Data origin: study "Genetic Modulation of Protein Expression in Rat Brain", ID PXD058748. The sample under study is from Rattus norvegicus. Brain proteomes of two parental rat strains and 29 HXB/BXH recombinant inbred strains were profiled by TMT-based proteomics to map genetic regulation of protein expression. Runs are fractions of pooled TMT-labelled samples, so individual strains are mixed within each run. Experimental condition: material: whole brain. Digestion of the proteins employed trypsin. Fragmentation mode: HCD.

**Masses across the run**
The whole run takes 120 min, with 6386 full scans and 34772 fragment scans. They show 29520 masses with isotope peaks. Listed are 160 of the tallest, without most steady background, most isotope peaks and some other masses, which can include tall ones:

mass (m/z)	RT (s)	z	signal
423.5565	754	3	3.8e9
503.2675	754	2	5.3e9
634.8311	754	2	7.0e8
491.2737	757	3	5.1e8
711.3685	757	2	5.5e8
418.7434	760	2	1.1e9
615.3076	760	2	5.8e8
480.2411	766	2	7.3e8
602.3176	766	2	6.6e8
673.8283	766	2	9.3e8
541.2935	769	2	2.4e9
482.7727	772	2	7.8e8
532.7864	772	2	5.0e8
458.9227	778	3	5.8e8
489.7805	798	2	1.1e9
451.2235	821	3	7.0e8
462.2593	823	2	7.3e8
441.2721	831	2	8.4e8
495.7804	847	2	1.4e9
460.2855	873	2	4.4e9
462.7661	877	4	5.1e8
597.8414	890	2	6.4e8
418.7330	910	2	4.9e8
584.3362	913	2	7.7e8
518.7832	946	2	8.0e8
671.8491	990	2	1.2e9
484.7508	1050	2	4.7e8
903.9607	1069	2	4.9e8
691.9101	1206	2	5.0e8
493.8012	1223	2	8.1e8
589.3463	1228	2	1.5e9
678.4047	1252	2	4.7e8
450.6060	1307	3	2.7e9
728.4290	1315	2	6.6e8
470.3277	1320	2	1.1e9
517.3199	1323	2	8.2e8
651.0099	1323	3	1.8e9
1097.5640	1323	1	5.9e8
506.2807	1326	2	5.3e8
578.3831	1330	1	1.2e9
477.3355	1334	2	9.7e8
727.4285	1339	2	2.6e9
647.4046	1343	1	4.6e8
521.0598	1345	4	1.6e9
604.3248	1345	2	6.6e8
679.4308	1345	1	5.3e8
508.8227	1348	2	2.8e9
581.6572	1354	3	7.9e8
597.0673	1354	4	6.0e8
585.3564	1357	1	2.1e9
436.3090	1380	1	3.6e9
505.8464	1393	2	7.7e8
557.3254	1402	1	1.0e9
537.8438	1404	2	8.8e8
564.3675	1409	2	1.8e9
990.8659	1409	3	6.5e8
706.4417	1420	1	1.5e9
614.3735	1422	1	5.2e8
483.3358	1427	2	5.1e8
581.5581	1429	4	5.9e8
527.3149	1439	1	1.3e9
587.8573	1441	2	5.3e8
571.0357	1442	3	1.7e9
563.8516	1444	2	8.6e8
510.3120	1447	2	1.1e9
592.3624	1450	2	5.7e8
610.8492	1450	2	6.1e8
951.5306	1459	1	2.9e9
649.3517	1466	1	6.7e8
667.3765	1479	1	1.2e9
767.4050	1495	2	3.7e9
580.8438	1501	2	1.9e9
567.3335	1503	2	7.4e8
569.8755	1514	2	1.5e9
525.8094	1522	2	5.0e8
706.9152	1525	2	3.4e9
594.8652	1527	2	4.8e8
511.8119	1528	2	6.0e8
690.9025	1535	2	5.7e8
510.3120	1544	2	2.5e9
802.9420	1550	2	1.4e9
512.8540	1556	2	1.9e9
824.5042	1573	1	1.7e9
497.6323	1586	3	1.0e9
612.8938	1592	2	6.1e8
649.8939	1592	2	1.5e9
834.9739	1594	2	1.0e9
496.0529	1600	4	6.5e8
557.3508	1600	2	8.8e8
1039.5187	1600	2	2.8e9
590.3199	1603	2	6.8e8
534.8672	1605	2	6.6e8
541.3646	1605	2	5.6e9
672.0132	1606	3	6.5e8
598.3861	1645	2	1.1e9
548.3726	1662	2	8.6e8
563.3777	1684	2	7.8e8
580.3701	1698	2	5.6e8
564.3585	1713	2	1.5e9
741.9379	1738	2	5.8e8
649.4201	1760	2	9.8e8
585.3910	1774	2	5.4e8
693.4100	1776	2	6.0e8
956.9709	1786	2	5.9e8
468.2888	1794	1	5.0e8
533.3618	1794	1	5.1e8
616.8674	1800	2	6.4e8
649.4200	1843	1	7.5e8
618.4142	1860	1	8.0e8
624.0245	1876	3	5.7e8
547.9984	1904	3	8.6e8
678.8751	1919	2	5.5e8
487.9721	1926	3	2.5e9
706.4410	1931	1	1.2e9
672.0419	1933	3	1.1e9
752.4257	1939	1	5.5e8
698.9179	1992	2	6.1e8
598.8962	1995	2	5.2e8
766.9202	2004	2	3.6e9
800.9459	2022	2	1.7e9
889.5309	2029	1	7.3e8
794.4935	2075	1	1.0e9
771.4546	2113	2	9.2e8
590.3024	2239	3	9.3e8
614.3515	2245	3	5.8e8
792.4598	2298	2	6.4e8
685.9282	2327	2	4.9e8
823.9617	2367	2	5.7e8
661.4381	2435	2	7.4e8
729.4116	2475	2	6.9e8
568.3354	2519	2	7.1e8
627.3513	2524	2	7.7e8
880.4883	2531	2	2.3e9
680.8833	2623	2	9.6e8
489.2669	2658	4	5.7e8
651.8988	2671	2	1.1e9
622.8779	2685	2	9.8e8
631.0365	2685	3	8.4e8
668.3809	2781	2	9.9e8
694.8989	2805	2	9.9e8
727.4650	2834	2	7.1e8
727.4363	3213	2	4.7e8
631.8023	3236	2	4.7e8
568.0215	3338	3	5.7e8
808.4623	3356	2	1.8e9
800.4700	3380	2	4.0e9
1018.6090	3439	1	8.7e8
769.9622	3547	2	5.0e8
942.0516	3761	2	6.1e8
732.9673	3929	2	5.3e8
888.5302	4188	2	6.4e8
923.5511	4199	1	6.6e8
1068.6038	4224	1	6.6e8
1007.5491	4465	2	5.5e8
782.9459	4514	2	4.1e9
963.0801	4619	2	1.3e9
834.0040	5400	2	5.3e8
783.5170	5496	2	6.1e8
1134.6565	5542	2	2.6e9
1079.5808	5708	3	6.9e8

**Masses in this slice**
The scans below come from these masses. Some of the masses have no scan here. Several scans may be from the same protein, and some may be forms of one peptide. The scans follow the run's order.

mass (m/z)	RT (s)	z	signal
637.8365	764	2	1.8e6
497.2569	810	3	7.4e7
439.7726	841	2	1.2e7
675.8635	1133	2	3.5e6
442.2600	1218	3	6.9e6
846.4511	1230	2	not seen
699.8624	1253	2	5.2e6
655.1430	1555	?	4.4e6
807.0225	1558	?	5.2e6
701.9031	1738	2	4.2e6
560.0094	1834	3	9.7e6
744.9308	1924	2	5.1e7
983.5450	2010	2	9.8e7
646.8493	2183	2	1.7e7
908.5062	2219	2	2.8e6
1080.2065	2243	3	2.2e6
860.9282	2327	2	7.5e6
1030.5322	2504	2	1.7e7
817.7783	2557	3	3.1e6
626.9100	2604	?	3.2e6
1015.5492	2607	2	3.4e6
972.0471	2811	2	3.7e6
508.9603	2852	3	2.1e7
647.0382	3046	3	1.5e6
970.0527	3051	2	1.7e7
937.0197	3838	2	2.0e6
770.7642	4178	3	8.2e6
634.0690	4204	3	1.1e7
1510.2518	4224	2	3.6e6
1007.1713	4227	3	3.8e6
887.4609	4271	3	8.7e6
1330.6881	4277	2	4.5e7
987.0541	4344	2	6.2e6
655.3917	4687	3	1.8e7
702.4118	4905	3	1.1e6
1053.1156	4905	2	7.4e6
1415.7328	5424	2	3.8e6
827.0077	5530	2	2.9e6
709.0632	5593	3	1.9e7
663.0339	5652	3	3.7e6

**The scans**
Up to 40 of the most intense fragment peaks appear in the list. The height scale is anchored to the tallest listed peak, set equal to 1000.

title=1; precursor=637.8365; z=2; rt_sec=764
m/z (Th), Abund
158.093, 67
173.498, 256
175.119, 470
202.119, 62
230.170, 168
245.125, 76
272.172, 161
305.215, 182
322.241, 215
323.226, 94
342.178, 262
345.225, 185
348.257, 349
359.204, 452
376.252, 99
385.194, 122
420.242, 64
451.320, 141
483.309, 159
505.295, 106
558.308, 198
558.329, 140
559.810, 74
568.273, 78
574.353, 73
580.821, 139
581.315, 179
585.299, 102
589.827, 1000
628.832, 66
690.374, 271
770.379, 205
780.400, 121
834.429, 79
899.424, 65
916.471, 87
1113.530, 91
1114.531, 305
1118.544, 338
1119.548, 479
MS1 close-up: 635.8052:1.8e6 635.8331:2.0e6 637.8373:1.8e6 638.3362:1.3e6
Fragment annotation:
158.093  y1-NH3
175.119  y1
245.125  y2-NH3
305.215  intact tag
342.178  y3-NH3
348.257  a1
359.204  y3
376.252  b1
505.295  b2
568.273  y5-NH3
585.299  y5
628.832  precursor-H2O 2+
690.374  b4
770.379  y7
899.424  y8
916.471  b6
Match: [TMTpro]-AEGQPEPSR (confidence 0.98)
Protein: Receptor-type tyrosine-protein phosphatase-like N (Ptprn, Q63259)

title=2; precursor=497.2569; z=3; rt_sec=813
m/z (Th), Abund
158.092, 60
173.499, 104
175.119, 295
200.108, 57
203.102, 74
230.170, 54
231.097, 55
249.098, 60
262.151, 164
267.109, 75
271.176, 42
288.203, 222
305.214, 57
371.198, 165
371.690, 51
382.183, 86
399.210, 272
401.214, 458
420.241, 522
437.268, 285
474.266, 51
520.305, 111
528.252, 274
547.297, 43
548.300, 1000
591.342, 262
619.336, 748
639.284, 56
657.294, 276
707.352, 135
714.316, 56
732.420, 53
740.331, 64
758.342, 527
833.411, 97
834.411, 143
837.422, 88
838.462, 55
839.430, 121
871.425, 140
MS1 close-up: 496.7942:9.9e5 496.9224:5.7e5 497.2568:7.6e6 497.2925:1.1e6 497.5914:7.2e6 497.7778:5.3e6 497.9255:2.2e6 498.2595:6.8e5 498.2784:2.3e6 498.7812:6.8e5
Fragment annotation:
158.092  y1-NH3
175.119  y1
200.108  y3 2+
203.102  int(TE-CO)
231.097  int(TE)
249.098  int(EH-H2O)
262.151  y2
267.109  int(EH)
305.214  intact tag
382.183  y3-NH3
399.210  y3
420.241  b1
520.305  a2
528.252  y4
548.300  b2
591.342  a3
619.336  b3
639.284  y5-H2O
657.294  y5
732.420  b4
740.331  y6-H2O
758.342  y6
871.425  y7
Match: [TMTpro]-DQALTEEHSR (confidence 0.99)
Protein: Alpha-actinin-1 (Actn1, Q9Z1P2)

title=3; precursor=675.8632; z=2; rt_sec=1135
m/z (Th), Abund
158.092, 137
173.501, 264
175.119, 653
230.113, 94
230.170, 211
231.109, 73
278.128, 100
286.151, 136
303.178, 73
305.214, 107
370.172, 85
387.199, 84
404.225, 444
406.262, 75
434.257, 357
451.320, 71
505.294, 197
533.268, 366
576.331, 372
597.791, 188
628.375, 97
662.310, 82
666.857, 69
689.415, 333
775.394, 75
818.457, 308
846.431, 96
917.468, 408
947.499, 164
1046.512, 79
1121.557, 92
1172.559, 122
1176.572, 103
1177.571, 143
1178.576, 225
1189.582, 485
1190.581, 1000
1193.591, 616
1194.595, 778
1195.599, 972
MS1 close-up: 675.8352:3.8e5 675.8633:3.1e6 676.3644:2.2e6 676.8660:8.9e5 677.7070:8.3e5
Fragment annotation:
158.092  y1-NH3
175.119  y1
230.113  int(TQ)
286.151  y2-NH3
303.178  y2
305.214  intact tag
387.199  y3-NH3
404.225  y3
406.262  a1
434.257  b1
505.294  b2
533.268  y4
576.331  b3
662.310  y5
666.857  precursor-H2O 2+
689.415  b4
775.394  y6
818.457  b5
846.431  y7
917.468  y8
947.499  b6
Match: [TMTpro]-EAALEETQR (confidence 0.99)
Protein: Dystrophin (Dmd, P11530)

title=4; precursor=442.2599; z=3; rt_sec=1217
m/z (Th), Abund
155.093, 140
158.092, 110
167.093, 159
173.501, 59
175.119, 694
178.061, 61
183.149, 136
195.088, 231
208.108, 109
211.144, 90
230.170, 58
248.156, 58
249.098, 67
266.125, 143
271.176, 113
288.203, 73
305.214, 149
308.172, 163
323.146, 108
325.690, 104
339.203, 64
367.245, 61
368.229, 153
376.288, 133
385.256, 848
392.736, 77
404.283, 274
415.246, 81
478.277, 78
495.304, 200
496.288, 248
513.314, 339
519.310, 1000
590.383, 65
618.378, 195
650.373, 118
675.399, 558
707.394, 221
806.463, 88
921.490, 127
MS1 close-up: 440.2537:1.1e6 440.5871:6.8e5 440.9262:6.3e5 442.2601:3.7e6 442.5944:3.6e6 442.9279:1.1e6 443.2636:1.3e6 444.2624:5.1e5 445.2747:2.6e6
Fragment annotation:
158.092  y1-NH3
167.093  int(GH-CO)
175.119  y1
183.149  int(PL-CO)
195.088  int(GH)
211.144  int(PL)
266.125  int(HQ)
271.176  y2-NH3
288.203  y2
305.214  intact tag
323.146  int(GHQ)
325.690  y5 2+
339.203  int(QPL)
367.245  y3-H2O
368.229  y3-NH3
376.288  a1
385.256  y3
404.283  b1
495.304  y4-H2O
496.288  y4-NH3
513.314  y4
519.310  b2
590.383  a3
618.378  b3
650.373  y5
675.399  b4
707.394  y6
806.463  y7
921.490  y8
Match: [TMTpro]-VDVGHQPLR (confidence 0.99)
Protein: Extended synaptotagmin 2 (Esyt2, A0ABK0L8J3)

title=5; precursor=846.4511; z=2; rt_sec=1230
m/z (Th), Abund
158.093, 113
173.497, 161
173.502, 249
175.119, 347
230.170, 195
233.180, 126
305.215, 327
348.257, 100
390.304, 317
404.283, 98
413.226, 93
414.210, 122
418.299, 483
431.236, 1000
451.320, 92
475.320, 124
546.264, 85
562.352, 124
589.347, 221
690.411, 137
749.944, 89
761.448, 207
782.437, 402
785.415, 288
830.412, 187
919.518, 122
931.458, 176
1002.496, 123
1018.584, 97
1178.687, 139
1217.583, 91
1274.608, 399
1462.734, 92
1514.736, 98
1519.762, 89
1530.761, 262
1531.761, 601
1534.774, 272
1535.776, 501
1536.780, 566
Fragment annotation:
158.093  y1-NH3
175.119  y1
305.215  intact tag
390.304  a1
413.226  y4-H2O
414.210  y4-NH3
418.299  b1
431.236  y4
475.320  b2
546.264  y5
562.352  b3
690.411  b4
761.448  b5
830.412  y8
919.518  b7
931.458  y9
1002.496  y10
1018.584  b8
1217.583  y12
1274.608  y13
Match: [TMTpro]-LGSQATGVQDQAGR (confidence 0.99)
Protein: Laminin subunit alpha-5 (Lama5, F1MAN8)

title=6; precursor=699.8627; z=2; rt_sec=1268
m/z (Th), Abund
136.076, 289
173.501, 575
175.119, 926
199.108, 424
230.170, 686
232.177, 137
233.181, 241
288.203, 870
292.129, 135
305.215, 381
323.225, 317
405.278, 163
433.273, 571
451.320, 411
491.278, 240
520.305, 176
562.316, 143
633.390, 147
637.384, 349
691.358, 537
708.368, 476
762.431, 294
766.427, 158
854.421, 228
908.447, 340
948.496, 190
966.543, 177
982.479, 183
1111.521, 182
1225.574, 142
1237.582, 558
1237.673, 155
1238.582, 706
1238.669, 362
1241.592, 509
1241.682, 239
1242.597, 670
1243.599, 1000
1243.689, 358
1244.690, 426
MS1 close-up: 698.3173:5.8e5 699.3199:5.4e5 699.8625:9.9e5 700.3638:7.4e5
Fragment annotation:
136.076  imm(Y)
175.119  y1
288.203  y2
305.215  intact tag
491.278  b2
562.316  b3
691.358  b4
708.368  y5
854.421  b5
908.447  y7
982.479  b6
1111.521  b7
Match: [TMTpro]-GEAEYQEIR (confidence 0.99)
Protein: Nectin-1 (Nectin1, A6J3U6)

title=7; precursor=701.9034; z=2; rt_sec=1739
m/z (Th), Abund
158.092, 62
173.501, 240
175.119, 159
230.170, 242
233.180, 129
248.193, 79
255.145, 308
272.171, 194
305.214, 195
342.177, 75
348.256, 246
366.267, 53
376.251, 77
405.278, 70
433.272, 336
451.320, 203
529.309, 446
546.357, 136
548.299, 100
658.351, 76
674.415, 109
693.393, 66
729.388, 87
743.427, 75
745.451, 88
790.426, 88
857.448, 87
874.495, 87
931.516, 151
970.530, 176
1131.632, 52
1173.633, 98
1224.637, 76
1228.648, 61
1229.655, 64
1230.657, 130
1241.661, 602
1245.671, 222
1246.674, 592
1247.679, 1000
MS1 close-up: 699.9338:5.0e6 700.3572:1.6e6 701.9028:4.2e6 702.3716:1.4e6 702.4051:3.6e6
Fragment annotation:
158.092  y1-NH3
175.119  y1
255.145  y2-NH3
272.171  y2
305.214  intact tag
342.177  y3-NH3
405.278  a1
433.272  b1
529.309  y5
546.357  b2
658.351  y6
674.415  b3
693.393  precursor-NH3 2+
729.388  y7
745.451  b4
857.448  y8
874.495  b5
931.516  b6
970.530  y9
1131.632  b8
Match: [TMTpro]-QLQAEGLSPR (confidence 0.99)
Protein: Carbonyl reductase [NADPH] 3 (Cbr3, B2GV72)

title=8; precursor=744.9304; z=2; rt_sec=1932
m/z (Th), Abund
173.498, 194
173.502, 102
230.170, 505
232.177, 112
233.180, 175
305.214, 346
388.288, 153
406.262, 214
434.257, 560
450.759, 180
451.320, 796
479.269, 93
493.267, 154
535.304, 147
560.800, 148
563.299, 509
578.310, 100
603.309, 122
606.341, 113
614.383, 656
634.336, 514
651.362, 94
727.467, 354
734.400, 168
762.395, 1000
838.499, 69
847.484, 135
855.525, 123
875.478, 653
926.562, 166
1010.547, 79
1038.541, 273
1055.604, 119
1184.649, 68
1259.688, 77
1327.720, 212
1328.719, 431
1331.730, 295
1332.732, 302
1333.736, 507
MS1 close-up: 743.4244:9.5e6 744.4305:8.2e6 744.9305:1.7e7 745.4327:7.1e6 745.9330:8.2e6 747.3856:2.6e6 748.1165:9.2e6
Fragment annotation:
305.214  intact tag
406.262  a1
434.257  b1
451.320  y1
535.304  a2
563.299  b2
606.341  a3
614.383  y2
634.336  b3
727.467  y3
734.400  a4
762.395  b4
838.499  y4-NH3
847.484  a5
855.525  y4
875.478  b5
926.562  y5
1010.547  a6
1038.541  b6
1055.604  y6
Match: [TMTpro]-EEAQLYK[TMTpro] (confidence 0.99)
Protein: Exocyst complex component 3 (Exoc3, Q62825)

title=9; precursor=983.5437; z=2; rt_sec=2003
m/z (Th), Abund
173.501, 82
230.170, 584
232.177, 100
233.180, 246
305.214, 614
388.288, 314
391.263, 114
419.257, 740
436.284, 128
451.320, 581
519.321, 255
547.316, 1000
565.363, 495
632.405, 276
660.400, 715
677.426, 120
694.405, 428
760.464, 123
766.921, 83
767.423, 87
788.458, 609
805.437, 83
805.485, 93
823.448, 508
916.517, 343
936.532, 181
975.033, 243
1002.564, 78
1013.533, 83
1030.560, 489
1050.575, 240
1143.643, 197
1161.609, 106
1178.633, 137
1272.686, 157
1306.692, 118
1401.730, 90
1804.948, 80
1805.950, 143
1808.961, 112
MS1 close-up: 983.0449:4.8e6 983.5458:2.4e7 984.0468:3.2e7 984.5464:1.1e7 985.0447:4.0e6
Fragment annotation:
305.214  intact tag
391.263  a1
419.257  b1
451.320  y1
519.321  a2
547.316  b2
565.363  y2
632.405  a3
660.400  b3
694.405  y3
760.464  a4
788.458  b4
805.437  y4-H2O
823.448  y4
916.517  b5
936.532  y5
975.033  precursor-NH3 2+
1002.564  a6
1013.533  b6-NH3
1030.560  b6
1050.575  y6
1143.643  b7
1161.609  y7-NH3
1178.633  y7
1272.686  b8
1306.692  y8
1401.730  b9
Match: [TMTpro]-NQLQQNIEENK[TMTpro] (confidence 0.99)
Protein: Neurabin-1 (Ppp1r9a, O35867)

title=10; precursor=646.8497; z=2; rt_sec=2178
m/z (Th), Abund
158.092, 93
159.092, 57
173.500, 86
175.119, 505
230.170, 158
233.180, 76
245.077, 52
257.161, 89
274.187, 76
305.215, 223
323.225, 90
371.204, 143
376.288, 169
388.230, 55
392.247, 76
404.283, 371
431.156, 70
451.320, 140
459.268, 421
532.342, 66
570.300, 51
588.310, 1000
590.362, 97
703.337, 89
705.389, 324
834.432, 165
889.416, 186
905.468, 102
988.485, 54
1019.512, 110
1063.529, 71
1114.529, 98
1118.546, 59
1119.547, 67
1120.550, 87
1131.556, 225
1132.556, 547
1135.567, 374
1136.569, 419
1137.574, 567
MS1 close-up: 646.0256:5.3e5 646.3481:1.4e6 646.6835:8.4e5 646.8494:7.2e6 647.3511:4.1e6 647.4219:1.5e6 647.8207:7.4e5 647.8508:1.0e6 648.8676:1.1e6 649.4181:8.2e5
Fragment annotation:
158.092  y1-NH3
159.092  imm(W)
175.119  y1
245.077  int(DE)
257.161  y2-NH3
274.187  y2
305.215  intact tag
371.204  y3-NH3
376.288  a1
388.230  y3
404.283  b1
431.156  int(WDE)
459.268  y4
570.300  y5-H2O
588.310  y5
590.362  b2
703.337  y6
705.389  b3
834.432  b4
889.416  y7
905.468  b5
1019.512  b6
Match: [TMTpro]-VWDEANVR (confidence 0.99)
Protein: Serine dehydratase-like (Sdsl, A0A6N3IN21)

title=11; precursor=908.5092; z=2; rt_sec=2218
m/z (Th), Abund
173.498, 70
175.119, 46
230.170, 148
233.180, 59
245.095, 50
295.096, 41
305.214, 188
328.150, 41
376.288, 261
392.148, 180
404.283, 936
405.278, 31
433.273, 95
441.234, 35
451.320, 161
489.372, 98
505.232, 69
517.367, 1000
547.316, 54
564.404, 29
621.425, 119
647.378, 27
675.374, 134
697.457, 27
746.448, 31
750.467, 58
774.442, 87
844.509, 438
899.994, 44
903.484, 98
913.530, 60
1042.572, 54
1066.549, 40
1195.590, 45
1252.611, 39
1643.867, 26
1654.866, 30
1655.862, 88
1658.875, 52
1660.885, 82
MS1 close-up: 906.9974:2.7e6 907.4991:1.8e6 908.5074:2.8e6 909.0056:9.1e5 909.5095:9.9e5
Fragment annotation:
305.214  intact tag
405.278  a1
433.273  b1
451.320  y1
547.316  b2
564.404  y2
621.425  y3
647.378  a3
675.374  b3
746.448  a4
750.467  y4
774.442  b4
899.994  precursor-NH3 2+
903.484  b5
913.530  y5
1042.572  y6
1066.549  b6
1195.590  b7
1252.611  b8
Match: [TMTpro]-QNQVEYEGLK[TMTpro] (confidence 0.99)
Protein: BICD cargo adaptor 1 (Bicd1, A0A8I5ZKI9)

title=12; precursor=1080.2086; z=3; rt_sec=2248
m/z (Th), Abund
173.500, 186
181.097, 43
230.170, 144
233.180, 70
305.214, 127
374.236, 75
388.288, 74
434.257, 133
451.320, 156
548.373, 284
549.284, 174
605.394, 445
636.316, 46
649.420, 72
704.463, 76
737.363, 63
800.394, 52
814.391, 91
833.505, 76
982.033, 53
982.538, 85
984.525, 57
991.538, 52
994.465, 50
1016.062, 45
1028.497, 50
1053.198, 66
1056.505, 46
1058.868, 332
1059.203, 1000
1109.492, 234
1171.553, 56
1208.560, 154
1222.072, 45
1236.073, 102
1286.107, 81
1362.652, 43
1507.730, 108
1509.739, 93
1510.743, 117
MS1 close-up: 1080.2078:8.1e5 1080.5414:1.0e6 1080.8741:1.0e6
Fragment annotation:
305.214  intact tag
434.257  b1
451.320  y1
548.373  y2
549.284  b2
605.394  y3
636.316  b3
704.463  y4
737.363  b4
833.505  y5
994.465  b6
1058.868  precursor-CH4SO 3+
1059.203  precursor-CH4SO 3+ isotope
1109.492  b7
1208.560  b8
Match: [TMTpro]-EDSTQEDVPAM[Oxidation]PALENAGTEEVGPK[TMTpro] (confidence 0.90)
Protein: Trafficking protein particle complex subunit 12 (Trappc12, D3ZE49)

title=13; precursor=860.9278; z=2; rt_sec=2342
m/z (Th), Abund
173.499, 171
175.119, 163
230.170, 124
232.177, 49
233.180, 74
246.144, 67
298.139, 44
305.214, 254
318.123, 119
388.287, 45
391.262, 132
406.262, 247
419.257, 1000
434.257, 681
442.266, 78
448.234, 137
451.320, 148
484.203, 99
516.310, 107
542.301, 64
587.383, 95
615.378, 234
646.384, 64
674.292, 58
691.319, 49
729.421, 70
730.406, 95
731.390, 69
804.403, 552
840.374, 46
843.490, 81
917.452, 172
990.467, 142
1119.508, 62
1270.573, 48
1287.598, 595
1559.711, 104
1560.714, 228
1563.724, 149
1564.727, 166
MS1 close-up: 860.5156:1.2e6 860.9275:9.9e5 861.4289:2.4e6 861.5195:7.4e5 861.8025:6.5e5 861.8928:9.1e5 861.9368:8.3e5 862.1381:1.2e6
Fragment annotation:
175.119  y1
298.139  int(PAE)
305.214  intact tag
318.123  y2-NH3
406.262  a1
434.257  b1
448.234  y3
484.203  int(PAEAD)
674.292  y5-NH3
691.319  y5
731.390  b4
804.403  y6
917.452  b6
990.467  y8
1119.508  y9
1270.573  y11-NH3
1287.598  y11
Match: [TMTpro]-EPAEADINELC[Carbamidomethyl]R (confidence 0.99)
Protein: Biogenesis of lysosome-related organelles complex-1 subunit 2 (Bloc1s2, Q32WR5)

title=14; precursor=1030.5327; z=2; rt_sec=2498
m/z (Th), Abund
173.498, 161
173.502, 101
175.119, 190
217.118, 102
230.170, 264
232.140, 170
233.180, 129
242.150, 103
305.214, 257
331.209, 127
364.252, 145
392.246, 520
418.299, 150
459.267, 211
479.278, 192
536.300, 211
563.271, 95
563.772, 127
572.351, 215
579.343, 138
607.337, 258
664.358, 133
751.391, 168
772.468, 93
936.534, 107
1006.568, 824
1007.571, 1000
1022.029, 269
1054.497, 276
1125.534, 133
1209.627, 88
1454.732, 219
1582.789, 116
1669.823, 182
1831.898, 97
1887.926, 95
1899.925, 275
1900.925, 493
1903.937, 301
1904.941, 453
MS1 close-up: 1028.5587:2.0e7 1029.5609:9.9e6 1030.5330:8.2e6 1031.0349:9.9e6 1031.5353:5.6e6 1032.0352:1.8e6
Fragment annotation:
175.119  y1
232.140  y2
242.150  int(IQ)
305.214  intact tag
331.209  y3
364.252  a1
392.246  b1
459.267  y4
479.278  b2
536.300  b3
572.351  y5
579.343  a4
607.337  b4
664.358  b5
751.391  b6
772.468  y7
1006.568  y9
1007.571  y9 isotope
1022.029  precursor-NH3 2+
1054.497  b9
1125.534  b10
Match: [TMTpro]-SSGAGSTSDAYTVIQVGR (confidence 0.99)
Protein: Rab11 family-interacting protein 5 (Rab11fip5, A0A0G2K1W1)

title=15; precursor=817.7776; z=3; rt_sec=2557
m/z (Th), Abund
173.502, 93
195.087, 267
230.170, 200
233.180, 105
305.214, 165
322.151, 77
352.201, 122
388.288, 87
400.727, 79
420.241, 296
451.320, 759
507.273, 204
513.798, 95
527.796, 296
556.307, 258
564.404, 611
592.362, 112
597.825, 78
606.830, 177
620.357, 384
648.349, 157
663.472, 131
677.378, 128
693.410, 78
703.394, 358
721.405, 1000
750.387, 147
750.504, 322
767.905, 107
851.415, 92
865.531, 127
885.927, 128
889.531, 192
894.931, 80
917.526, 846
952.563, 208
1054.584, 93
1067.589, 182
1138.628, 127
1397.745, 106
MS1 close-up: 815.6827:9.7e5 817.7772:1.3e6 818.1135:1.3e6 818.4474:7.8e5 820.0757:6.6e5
Fragment annotation:
195.087  int(HG)
305.214  intact tag
420.241  b1
451.320  y1
507.273  b2
527.796  b7 2+
556.307  b8 2+
564.404  y2
592.362  a3
597.825  b9-H2O 2+
606.830  b9 2+
620.357  b3
648.349  b10-H2O 2+
663.472  y3
693.410  a4
703.394  b4-H2O
721.405  b4
750.387  b12 2+
750.504  y4
767.905  y12 2+
851.415  b14 2+
865.531  y5
885.927  b15-H2O 2+
889.531  a6
894.931  b15 2+
917.526  b6
952.563  y6
1054.584  b7
1067.589  y7
1138.628  y8
1397.745  y11
Match: [TMTpro]-DSLTPVHGTTADSDSVLK[TMTpro] (confidence 0.99)
Protein: Band 4.1-like protein 5 (Epb41l5, Q5FVG2)

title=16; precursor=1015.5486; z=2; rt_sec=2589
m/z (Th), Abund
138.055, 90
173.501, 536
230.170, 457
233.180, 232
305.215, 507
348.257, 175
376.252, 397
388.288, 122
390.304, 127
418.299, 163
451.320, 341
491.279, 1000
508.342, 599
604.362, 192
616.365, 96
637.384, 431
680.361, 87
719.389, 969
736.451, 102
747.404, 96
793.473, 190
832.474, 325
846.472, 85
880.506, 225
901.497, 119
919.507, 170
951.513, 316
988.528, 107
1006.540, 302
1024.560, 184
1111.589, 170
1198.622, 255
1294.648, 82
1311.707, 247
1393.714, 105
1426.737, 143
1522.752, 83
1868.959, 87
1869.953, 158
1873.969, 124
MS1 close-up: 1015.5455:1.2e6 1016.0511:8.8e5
Fragment annotation:
305.215  intact tag
348.257  a1
376.252  b1
451.320  y1
491.279  b2
508.342  y2
604.362  b3
637.384  y3
719.389  b4
736.451  y4
793.473  y5
832.474  b5
880.506  y6
901.497  b6-H2O
919.507  b6
988.528  b7-H2O
1006.540  b7
1024.560  y8
1111.589  y9
1198.622  y10
1294.648  b11
1311.707  y11
1393.714  b12
1426.737  y12
1522.752  b13
Match: [TMTpro]-ADIDLSSGSSGVEGK[TMTpro] (confidence 0.99)
Protein: ubiquitinyl hydrolase 1 (Otud4, A0ABK0LA32)

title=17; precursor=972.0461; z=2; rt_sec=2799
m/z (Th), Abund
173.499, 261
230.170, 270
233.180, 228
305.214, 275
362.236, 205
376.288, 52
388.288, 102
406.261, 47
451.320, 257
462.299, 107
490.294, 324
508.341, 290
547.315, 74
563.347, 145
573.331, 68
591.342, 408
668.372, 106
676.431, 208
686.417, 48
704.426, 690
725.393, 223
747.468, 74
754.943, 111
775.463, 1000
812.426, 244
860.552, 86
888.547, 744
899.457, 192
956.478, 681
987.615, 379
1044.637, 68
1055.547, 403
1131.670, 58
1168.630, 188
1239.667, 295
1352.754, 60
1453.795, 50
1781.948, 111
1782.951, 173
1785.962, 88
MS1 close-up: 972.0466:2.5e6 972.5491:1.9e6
Fragment annotation:
305.214  intact tag
362.236  b1
451.320  y1
462.299  a2
490.294  b2
508.341  y2
563.347  a3
573.331  b3-H2O
591.342  b3
668.372  y3
676.431  a4
686.417  b4-H2O
704.426  b4
725.393  y4
747.468  a5
775.463  b5
812.426  y5
860.552  a6
888.547  b6
899.457  y6
956.478  y7
987.615  b7
1044.637  b8
1055.547  y8
1131.670  b9
1168.630  y9
1239.667  y10
1352.754  y11
1453.795  y12
Match: [TMTpro]-GQTLALVGSSGC[Carbamidomethyl]GK[TMTpro] (confidence 0.99)
Protein: P-type phospholipid transporter (Abcb1a, A0A9K3Y745)

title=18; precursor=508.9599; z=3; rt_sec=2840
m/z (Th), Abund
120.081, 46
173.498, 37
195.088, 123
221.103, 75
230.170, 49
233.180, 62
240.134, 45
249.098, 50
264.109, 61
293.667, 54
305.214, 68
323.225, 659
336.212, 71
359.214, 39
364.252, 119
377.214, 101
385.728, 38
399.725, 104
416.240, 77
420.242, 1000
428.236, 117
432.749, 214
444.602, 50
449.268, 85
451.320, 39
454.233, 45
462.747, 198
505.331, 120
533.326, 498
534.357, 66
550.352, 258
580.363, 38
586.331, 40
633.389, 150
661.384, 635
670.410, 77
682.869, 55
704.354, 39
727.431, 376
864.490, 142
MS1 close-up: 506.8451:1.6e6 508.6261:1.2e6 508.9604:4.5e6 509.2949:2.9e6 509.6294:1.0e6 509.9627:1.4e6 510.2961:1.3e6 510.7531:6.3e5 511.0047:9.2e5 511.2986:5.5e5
Fragment annotation:
120.081  imm(F)
305.214  intact tag
399.725  b4 2+
432.749  y4 2+
451.320  y1
580.363  y2
633.389  a3
661.384  b3
727.431  y3
864.490  y4
Match: [TMTpro]-LQDHFEK[TMTpro] (confidence 0.80) or other (confidence 0.20)
Protein: Bardet-Biedl syndrome 9 (Bbs9, A0A1B0GWY0), if the peptide is right

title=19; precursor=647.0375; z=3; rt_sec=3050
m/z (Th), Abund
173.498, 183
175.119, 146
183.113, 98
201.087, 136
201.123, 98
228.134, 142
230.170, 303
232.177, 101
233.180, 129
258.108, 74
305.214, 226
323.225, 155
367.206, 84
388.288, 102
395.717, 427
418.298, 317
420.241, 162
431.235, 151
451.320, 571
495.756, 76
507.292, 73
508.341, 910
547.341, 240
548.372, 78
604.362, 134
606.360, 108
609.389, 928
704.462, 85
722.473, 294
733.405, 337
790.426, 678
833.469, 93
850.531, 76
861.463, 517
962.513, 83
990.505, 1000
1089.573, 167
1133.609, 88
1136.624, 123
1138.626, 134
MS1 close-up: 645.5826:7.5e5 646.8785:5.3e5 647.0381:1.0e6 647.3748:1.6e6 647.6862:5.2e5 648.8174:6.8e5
Fragment annotation:
201.087  int(AE)
228.134  int(VQ)
258.108  int(EGA)
305.214  intact tag
418.298  b1
451.320  y1
508.341  y2
547.341  b2
604.362  b3
609.389  y3
704.462  y4-H2O
722.473  y4
733.405  b4
790.426  b5
833.469  a6
850.531  y5
861.463  b6
962.513  a7
990.505  b7
1089.573  b8
Match: [TMTpro]-LEGEGAEVQLTGK[TMTpro] (confidence 0.99)
Protein: Serine dehydratase-like (Sdsl, A0A6N3IN21)

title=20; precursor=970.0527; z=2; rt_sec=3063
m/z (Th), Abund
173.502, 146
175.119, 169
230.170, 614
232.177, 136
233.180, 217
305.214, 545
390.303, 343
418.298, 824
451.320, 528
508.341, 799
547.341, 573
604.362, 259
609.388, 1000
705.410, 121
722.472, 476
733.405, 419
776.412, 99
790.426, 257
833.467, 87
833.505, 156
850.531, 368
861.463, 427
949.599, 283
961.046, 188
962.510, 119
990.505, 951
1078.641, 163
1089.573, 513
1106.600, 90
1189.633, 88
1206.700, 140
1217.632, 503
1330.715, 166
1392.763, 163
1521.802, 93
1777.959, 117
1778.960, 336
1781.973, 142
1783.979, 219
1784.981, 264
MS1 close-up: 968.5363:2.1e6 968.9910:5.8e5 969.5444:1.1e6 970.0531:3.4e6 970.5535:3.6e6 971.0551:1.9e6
The same neutral mass as scan 19, at another charge and at about the same time. Recurring here: scan 19's b6, b7, b8, y1, y2, y3, y4 and y5.
Fragment annotation:
305.214  intact tag
390.303  a1
418.298  b1
451.320  y1
508.341  y2
547.341  b2
604.362  b3
609.388  y3
705.410  a4
722.472  y4
733.405  b4
790.426  b5
833.467  a6
833.505  y5-NH3
850.531  y5
861.463  b6
949.599  y6
961.046  precursor-H2O 2+
962.510  a7
990.505  b7
1078.641  y7
1089.573  b8
1189.633  a9
1206.700  y9
1217.632  b9
1330.715  b10
1392.763  y11
1521.802  y12
Match: [TMTpro]-LEGEGAEVQLTGK[TMTpro] (confidence 0.99)
Protein: Serine dehydratase-like (Sdsl, A0A6N3IN21)

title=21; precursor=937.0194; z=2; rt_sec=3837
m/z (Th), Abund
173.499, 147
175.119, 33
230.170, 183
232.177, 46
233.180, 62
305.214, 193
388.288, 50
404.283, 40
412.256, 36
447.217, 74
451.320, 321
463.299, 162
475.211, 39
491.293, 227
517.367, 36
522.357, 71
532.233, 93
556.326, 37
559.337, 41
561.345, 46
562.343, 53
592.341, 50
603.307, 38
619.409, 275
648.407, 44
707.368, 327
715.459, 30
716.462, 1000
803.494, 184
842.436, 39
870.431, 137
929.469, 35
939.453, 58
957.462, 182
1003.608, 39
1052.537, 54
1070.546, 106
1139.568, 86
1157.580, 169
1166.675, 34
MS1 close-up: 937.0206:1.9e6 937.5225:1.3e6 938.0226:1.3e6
Fragment annotation:
305.214  intact tag
451.320  y1
463.299  a1
491.293  b1
522.357  y2
592.341  b2
619.409  y3
707.368  b3
716.462  y4
803.494  y5
842.436  a4
870.431  b4
929.469  a5
939.453  b5-H2O
957.462  b5
1003.608  y7
1052.537  b6-H2O
1070.546  b6
1139.568  b7-H2O
1157.580  b7
1166.675  y8
Match: [TMTpro]-WTDYSLSPPAK[TMTpro] (confidence 0.99)
Protein: Rho guanine nucleotide exchange factor 11 (Arhgef11, Q9ES67)

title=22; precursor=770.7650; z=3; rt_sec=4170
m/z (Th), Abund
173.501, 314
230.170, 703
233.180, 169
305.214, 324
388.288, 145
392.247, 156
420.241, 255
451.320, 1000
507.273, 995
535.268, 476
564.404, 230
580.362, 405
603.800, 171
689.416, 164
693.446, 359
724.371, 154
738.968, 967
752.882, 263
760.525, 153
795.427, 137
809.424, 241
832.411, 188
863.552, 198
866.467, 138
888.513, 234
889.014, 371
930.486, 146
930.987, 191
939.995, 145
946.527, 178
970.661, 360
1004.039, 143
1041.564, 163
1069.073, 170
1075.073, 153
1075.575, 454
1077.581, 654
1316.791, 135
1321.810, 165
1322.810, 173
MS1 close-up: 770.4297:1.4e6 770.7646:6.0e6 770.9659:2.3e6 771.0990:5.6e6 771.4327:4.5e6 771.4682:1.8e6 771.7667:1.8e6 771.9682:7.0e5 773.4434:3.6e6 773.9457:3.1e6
Fragment annotation:
305.214  intact tag
392.247  a1
420.241  b1
451.320  y1
507.273  a2
535.268  b2
580.362  y2
603.800  b8 2+
693.446  y3
724.371  b10 2+
752.882  b11 2+
809.424  b12 2+
832.411  b5-NH3
863.552  y5
888.513  y13 2+
889.014  y13 2+ isotope
930.486  b14 2+
930.987  b14 2+ isotope
Match: [TMTpro]-DDTGRVEELQGLLEK[TMTpro] (confidence 0.99)
Protein: PTPRF interacting protein alpha 4 (Ppfia4, A0A8I5ZQL8)

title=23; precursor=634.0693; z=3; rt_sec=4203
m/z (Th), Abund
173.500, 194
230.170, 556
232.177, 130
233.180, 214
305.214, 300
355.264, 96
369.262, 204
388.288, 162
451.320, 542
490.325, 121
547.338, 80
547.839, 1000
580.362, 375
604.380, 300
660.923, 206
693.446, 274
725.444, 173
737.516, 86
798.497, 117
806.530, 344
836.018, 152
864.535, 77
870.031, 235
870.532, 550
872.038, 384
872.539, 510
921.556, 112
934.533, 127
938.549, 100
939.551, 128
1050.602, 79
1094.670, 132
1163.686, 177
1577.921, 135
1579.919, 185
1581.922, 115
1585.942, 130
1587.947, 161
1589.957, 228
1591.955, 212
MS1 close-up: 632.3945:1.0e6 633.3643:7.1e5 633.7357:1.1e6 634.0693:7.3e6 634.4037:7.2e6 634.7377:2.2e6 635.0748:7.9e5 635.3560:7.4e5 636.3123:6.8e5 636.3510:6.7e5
Fragment annotation:
305.214  intact tag
369.262  b1 2+
451.320  y1
490.325  b3 2+
547.839  b4 2+
580.362  y2
604.380  b5 2+
660.923  b6 2+
693.446  y3
725.444  b7 2+
737.516  b1
806.530  y4
921.556  y5
1050.602  y6
1094.670  b4
1163.686  y7
Match: [TMTpro]-K[TMTpro]LEDLLEK[TMTpro] (confidence 0.99)
Protein: Negative elongation factor complex member B (Nelfb, D4ACV0)

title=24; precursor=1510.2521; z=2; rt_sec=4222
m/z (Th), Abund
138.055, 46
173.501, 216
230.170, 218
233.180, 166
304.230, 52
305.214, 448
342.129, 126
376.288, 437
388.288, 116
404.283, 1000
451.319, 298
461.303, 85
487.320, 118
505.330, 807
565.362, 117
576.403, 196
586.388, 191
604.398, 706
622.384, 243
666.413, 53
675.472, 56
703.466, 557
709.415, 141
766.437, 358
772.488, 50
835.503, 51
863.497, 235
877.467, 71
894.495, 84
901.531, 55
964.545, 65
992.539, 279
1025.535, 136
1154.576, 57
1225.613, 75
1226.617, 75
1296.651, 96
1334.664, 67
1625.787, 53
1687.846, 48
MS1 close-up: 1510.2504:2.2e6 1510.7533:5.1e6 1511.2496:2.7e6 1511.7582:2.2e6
Fragment annotation:
305.214  intact tag
342.129  int(PED)
376.288  a1
404.283  b1
451.319  y1
487.320  b2-H2O
505.330  b2
565.362  y2
576.403  a3
586.388  b3-H2O
604.398  b3
622.384  y3
675.472  a4
703.466  b4
709.415  y4
766.437  y5
835.503  a5
863.497  b5
877.467  y6-NH3
894.495  y6
964.545  a6
992.539  b6
1025.535  y7
1154.576  y8
1225.613  y9
1226.617  y9 isotope
1296.651  y10
Match: [TMTpro]-VTVVC[Carbamidomethyl]EPEDYGAVAAEMQGSGNK[TMTpro] (confidence 0.99)
Protein: Bifunctional purine biosynthesis protein ATIC (Atic, O35567)

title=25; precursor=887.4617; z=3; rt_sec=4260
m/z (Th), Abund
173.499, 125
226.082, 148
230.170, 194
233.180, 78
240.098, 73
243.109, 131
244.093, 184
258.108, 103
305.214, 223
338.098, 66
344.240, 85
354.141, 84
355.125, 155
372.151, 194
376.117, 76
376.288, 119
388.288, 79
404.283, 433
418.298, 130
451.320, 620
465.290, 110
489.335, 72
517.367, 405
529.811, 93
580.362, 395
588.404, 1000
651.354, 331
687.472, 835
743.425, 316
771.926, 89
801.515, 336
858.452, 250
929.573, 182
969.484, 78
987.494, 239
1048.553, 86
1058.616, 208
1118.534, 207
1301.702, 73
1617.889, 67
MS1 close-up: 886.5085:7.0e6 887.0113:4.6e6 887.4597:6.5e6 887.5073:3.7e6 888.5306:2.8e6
Fragment annotation:
226.082  int(EN-H2O)
240.098  int(QE-H2O)
243.109  int(NQ)
244.093  int(EN)
258.108  int(QE)
305.214  intact tag
354.141  int(NQE-H2O)
372.151  int(NQE)
376.117  int(MED)
376.288  a1
404.283  b1
451.320  y1
517.367  b2
580.362  y2
588.404  b3
687.472  b4
743.425  y3
801.515  b5
858.452  y4
929.573  b6
969.484  y5-H2O
987.494  y5
1058.616  b7
1118.534  y6
1301.702  b9
Match: [TMTpro]-VLAVNQENEQLMEDYEK[TMTpro] (confidence 0.99)
Protein: Alpha-actinin-1 (Actn1, Q9Z1P2)

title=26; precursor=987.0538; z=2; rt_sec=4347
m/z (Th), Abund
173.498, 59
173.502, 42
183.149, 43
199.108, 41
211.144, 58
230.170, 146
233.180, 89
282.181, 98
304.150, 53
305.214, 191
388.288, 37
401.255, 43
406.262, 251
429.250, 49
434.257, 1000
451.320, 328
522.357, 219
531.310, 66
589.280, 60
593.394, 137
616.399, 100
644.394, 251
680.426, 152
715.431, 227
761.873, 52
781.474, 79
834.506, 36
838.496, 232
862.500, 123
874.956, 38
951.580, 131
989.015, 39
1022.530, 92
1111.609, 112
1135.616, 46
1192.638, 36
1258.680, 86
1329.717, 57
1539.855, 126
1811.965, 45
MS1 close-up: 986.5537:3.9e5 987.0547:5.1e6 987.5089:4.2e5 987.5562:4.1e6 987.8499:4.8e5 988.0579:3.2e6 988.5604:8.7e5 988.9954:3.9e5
Fragment annotation:
183.149  int(PL-CO)
211.144  int(PL)
282.181  int(PLA)
305.214  intact tag
406.262  a1
429.250  int(PLAF)
434.257  b1
451.320  y1
522.357  y2
531.310  b2
589.280  int(PLAFC[Carbamidomethyl])
593.394  y3
616.399  a3
644.394  b3
680.426  y4
715.431  b4
781.474  y5
834.506  a5
838.496  y6
862.500  b5
951.580  y7
1022.530  b6
1111.609  y8
1135.616  b7
1192.638  b8
1258.680  y9
1329.717  y10
1539.855  y12
Match: [TMTpro]-EPLAFC[Carbamidomethyl]LGTSAAK[TMTpro] (confidence 0.99)
Protein: Long-chain fatty acid transport protein 1 (Slc27a1, P97849)

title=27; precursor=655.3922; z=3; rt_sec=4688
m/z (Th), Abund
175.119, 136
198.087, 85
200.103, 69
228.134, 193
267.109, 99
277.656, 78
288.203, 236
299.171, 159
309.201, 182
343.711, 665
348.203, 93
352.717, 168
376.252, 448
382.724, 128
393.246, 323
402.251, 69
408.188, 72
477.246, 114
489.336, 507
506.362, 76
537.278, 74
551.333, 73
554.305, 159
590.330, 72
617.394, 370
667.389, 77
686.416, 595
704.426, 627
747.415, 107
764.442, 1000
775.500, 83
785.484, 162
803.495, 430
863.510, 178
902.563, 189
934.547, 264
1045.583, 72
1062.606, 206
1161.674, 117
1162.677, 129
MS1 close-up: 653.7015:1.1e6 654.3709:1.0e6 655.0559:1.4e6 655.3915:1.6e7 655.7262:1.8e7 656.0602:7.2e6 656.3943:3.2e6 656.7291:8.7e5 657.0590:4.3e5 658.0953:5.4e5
Fragment annotation:
175.119  y1
200.103  int(QA)
228.134  int(VQ)
267.109  int(HE)
277.656  y4 2+
288.203  y2
299.171  int(VQA)
348.203  int(PLH)
376.252  b1
382.724  y6 2+
477.246  int(PLHE)
489.336  b2
537.278  y4-NH3
554.305  y4
590.330  int(PLHEL)
617.394  b3
667.389  y5
686.416  b4-H2O
704.426  b4
747.415  y6-NH3
764.442  y6
775.500  a5
785.484  b5-H2O
803.495  b5
863.510  y7
902.563  b6
934.547  y8
1045.583  y9-NH3
1062.606  y9
1161.674  y10
1162.677  y10 isotope
Match: [TMTpro]-ALQSVVQAVPLHELR (confidence 0.99)
Protein: 26S proteasome non-ATPase regulatory subunit 5 (Psmd5, G3V8G2)

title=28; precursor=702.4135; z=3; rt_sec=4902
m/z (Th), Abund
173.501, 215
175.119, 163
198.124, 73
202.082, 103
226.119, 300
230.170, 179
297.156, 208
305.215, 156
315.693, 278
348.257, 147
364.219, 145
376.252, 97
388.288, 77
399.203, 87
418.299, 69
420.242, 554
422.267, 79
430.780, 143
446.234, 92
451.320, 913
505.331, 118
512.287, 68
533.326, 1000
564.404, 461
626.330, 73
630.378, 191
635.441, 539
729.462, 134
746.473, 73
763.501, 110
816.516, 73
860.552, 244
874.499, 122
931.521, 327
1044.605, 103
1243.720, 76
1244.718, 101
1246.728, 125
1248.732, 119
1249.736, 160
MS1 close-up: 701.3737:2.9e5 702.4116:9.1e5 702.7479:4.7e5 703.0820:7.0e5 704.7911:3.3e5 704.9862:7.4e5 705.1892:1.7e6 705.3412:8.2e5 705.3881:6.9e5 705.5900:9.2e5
Fragment annotation:
198.124  int(PQ-CO)
202.082  int(NS)
226.119  int(PQ)
297.156  int(PQA)
305.215  intact tag
399.203  int(PPFG)
420.242  b1
422.267  y5-NH3 2+
430.780  y5 2+
451.320  y1
505.331  a2
512.287  int(PPFGI)
533.326  b2
564.404  y2
626.330  int(PPFGIN)
630.378  b3
635.441  y3
746.473  y4-NH3
763.501  y4
860.552  y5
874.499  b5
931.521  b6
1044.605  b7
Match: [TMTpro]-DLPPFGINSPQALK[TMTpro] (confidence 0.99)
Protein: Rap guanine nucleotide exchange factor 2 (Rapgef2, F1M386)

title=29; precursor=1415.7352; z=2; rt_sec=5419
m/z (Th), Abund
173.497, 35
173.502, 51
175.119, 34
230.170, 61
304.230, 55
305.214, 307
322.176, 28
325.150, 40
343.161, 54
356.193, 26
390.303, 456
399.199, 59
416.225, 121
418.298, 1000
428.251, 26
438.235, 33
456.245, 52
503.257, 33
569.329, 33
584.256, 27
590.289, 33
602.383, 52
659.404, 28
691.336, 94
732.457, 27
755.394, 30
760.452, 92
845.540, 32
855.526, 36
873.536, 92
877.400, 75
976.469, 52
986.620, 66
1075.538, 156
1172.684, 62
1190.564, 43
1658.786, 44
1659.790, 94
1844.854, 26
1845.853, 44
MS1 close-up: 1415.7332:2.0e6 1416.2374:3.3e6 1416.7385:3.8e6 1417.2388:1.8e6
Fragment annotation:
175.119  y1
305.214  intact tag
343.161  int(PSGT)
390.303  a1
399.199  y4-NH3
416.225  y4
418.298  b1
456.245  int(PSGTL)
503.257  y5
569.329  int(PSGTLI)
584.256  int(PELED)
590.289  y6
602.383  b3
659.404  b4
691.336  y7
732.457  a5
760.452  b5
845.540  a6
855.526  b6-H2O
873.536  b6
877.400  y9
976.469  y10
986.620  b7
1075.538  y11
1172.684  b9
1190.564  y12
1658.786  y16
1844.854  y18
1845.853  y18 isotope
Match: [TMTpro]-LPSGTLIGEPELEDVVGETSSPGSR (confidence 0.99)
Protein: Rab11 family-interacting protein 5 (Rab11fip5, A0A0G2K1W1)

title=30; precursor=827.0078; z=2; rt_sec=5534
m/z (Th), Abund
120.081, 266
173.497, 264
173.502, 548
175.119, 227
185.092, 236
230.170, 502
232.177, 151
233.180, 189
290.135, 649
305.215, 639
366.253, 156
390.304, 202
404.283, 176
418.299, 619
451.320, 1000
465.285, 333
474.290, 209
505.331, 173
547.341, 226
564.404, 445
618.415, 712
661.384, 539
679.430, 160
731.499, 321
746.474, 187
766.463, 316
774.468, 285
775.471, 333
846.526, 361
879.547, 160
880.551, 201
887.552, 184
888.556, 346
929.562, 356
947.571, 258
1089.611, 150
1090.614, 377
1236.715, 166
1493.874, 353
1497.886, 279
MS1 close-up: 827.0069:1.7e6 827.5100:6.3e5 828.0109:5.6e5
Fragment annotation:
305.215  intact tag
390.304  a1
418.299  b1
451.320  y1
547.341  b2
564.404  y2
661.384  b3
679.430  y3
746.474  a4
766.463  y4
774.468  b4
879.547  y5
887.552  b5
1089.611  b7
Match: [TMTpro]-LENIISDLK[TMTpro] (confidence 0.99)
Protein: Vacuolar protein sorting 13 homolog A (Vps13a, A0A8I5ZVN0)

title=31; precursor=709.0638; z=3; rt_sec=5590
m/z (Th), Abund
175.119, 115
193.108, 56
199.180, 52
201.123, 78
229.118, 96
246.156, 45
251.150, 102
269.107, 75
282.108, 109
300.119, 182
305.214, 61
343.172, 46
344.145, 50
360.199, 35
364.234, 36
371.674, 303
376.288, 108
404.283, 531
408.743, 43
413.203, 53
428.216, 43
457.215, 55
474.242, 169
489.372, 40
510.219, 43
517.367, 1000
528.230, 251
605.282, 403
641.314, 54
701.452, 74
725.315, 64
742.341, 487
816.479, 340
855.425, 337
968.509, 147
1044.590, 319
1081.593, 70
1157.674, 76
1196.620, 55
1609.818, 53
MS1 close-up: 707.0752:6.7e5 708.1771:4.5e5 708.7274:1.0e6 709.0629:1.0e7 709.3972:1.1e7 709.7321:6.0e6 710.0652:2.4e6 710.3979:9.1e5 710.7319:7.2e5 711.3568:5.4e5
Fragment annotation:
175.119  y1
201.123  int(DL-CO)
229.118  int(DL)
246.156  y2
251.150  int(LH)
269.107  int(HM)
282.108  int(PSD-H2O)
300.119  int(PSD)
305.214  intact tag
343.172  y3-NH3
344.145  int(DLD)
360.199  y3
364.234  int(LLH)
371.674  y6 2+
376.288  a1
404.283  b1
413.203  int(LPSD)
428.216  y7 2+
457.215  y4-NH3
474.242  y4
489.372  a2
517.367  b2
528.230  int(PSDLD)
605.282  y5
641.314  int(PSDLDL)
701.452  b4
725.315  y6-NH3
742.341  y6
816.479  b5
855.425  y7
968.509  y8
1044.590  b7
1081.593  y9
1157.674  b8
1196.620  y10
Match: [TMTpro]-VLPSDLDLLLHMNNAR (confidence 0.99)
Protein: Protein THEM6 (Them6, Q5XIE1)

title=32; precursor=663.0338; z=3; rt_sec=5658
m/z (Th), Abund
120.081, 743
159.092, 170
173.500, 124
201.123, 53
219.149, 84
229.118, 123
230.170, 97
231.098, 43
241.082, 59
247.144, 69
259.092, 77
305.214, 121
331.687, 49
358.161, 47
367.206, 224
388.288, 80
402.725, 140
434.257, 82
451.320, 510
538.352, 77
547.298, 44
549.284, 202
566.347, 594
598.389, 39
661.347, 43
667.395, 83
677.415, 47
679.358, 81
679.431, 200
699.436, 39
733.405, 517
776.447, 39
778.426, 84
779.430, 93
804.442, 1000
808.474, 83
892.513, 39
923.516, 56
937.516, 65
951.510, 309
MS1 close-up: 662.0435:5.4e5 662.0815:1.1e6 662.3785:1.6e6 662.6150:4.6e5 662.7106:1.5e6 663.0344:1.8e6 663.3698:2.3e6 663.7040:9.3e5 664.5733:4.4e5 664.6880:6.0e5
Fragment annotation:
120.081  imm(F)
201.123  int(DL-CO)
219.149  int(FV-CO)
229.118  int(DL)
231.098  int(EE-CO)
241.082  int(EE-H2O)
247.144  int(FV)
259.092  int(EE)
305.214  intact tag
358.161  int(VEE)
434.257  b1
451.320  y1
549.284  b2
566.347  y2
679.431  y3
733.405  b4
776.447  a5
804.442  b5
808.474  y4
923.516  a6
937.516  y5
951.510  b6
Match: [TMTpro]-EDLAAFVEELDK[TMTpro] (confidence 0.99)
Protein: DNA topoisomerase 2 (Top2b, A0A8I5Y7L4)

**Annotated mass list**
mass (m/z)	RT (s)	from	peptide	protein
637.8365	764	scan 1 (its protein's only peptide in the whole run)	[TMTpro]-AEGQPEPSR	Ptprn (rests on one peptide)
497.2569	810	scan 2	[TMTpro]-DQALTEEHSR	Actn1
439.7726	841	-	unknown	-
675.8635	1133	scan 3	[TMTpro]-EAALEETQR	Dmd
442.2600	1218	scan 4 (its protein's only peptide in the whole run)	[TMTpro]-VDVGHQPLR	Esyt2 (rests on one peptide)
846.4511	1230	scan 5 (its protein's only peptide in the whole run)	[TMTpro]-LGSQATGVQDQAGR	Lama5 (rests on one peptide)
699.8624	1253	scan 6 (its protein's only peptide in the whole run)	[TMTpro]-GEAEYQEIR	Nectin1 (rests on one peptide)
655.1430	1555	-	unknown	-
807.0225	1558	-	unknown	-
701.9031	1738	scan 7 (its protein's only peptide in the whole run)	[TMTpro]-QLQAEGLSPR	Cbr3 (rests on one peptide)
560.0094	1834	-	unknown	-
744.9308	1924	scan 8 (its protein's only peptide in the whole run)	[TMTpro]-EEAQLYK[TMTpro]	Exoc3 (rests on one peptide)
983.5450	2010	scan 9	[TMTpro]-NQLQQNIEENK[TMTpro]	Ppp1r9a
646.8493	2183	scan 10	[TMTpro]-VWDEANVR	Sdsl
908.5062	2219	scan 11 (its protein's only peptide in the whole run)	[TMTpro]-QNQVEYEGLK[TMTpro]	Bicd1 (rests on one peptide)
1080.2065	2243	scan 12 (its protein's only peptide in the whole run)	[TMTpro]-EDSTQEDVPAM[Oxidation]PALENAGTEEVGPK[TMTpro]	Trappc12 (rests on one peptide)
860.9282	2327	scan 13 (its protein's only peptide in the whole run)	[TMTpro]-EPAEADINELC[Carbamidomethyl]R	Bloc1s2 (rests on one peptide)
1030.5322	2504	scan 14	[TMTpro]-SSGAGSTSDAYTVIQVGR	Rab11fip5
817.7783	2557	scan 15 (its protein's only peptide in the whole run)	[TMTpro]-DSLTPVHGTTADSDSVLK[TMTpro]	Epb41l5 (rests on one peptide)
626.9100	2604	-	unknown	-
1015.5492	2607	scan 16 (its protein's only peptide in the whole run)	[TMTpro]-ADIDLSSGSSGVEGK[TMTpro]	Otud4 (rests on one peptide)
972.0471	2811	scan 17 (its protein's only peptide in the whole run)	[TMTpro]-GQTLALVGSSGC[Carbamidomethyl]GK[TMTpro]	Abcb1a (rests on one peptide)
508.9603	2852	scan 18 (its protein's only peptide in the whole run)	[TMTpro]-LQDHFEK[TMTpro] (uncertain)	Bbs9, if the peptide is right (rests on one peptide)
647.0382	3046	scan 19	[TMTpro]-LEGEGAEVQLTGK[TMTpro]	Sdsl
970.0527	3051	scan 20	[TMTpro]-LEGEGAEVQLTGK[TMTpro]	Sdsl
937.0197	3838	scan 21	[TMTpro]-WTDYSLSPPAK[TMTpro]	Arhgef11
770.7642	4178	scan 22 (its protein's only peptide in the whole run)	[TMTpro]-DDTGRVEELQGLLEK[TMTpro]	Ppfia4 (rests on one peptide)
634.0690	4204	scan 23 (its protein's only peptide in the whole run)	[TMTpro]-K[TMTpro]LEDLLEK[TMTpro]	Nelfb (rests on one peptide)
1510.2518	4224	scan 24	[TMTpro]-VTVVC[Carbamidomethyl]EPEDYGAVAAEMQGSGNK[TMTpro]	Atic
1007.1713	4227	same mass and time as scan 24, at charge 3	[TMTpro]-VTVVC[Carbamidomethyl]EPEDYGAVAAEMQGSGNK[TMTpro]	Atic
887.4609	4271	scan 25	[TMTpro]-VLAVNQENEQLMEDYEK[TMTpro]	Actn1
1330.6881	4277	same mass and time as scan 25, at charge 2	[TMTpro]-VLAVNQENEQLMEDYEK[TMTpro]	Actn1
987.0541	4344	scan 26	[TMTpro]-EPLAFC[Carbamidomethyl]LGTSAAK[TMTpro]	Slc27a1
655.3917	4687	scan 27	[TMTpro]-ALQSVVQAVPLHELR	Psmd5
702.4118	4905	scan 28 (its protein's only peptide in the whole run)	[TMTpro]-DLPPFGINSPQALK[TMTpro]	Rapgef2 (rests on one peptide)
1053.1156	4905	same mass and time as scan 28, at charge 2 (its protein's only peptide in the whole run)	[TMTpro]-DLPPFGINSPQALK[TMTpro]	Rapgef2 (rests on one peptide)
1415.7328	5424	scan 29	[TMTpro]-LPSGTLIGEPELEDVVGETSSPGSR	Rab11fip5
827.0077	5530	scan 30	[TMTpro]-LENIISDLK[TMTpro]	Vps13a
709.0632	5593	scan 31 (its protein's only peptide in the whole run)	[TMTpro]-VLPSDLDLLLHMNNAR	Them6 (rests on one peptide)
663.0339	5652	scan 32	[TMTpro]-EDLAAFVEELDK[TMTpro]	Top2b

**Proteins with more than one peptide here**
- Scans 2 and 25: 2 peptides of Alpha-actinin-1 (Actn1, Q9Z1P2). These scans cover residues 265-281 and 615-624 of its 892 residues.
- Scans 10, 19 and 20: 2 peptides of Serine dehydratase-like (Sdsl, A0A6N3IN21). These scans cover residues 106-126 of its 329 residues.
- Scans 14 and 29: 2 peptides of Rab11 family-interacting protein 5 (Rab11fip5, A0A0G2K1W1). These scans cover residues 35-52 and 949-973 of its 1317 residues.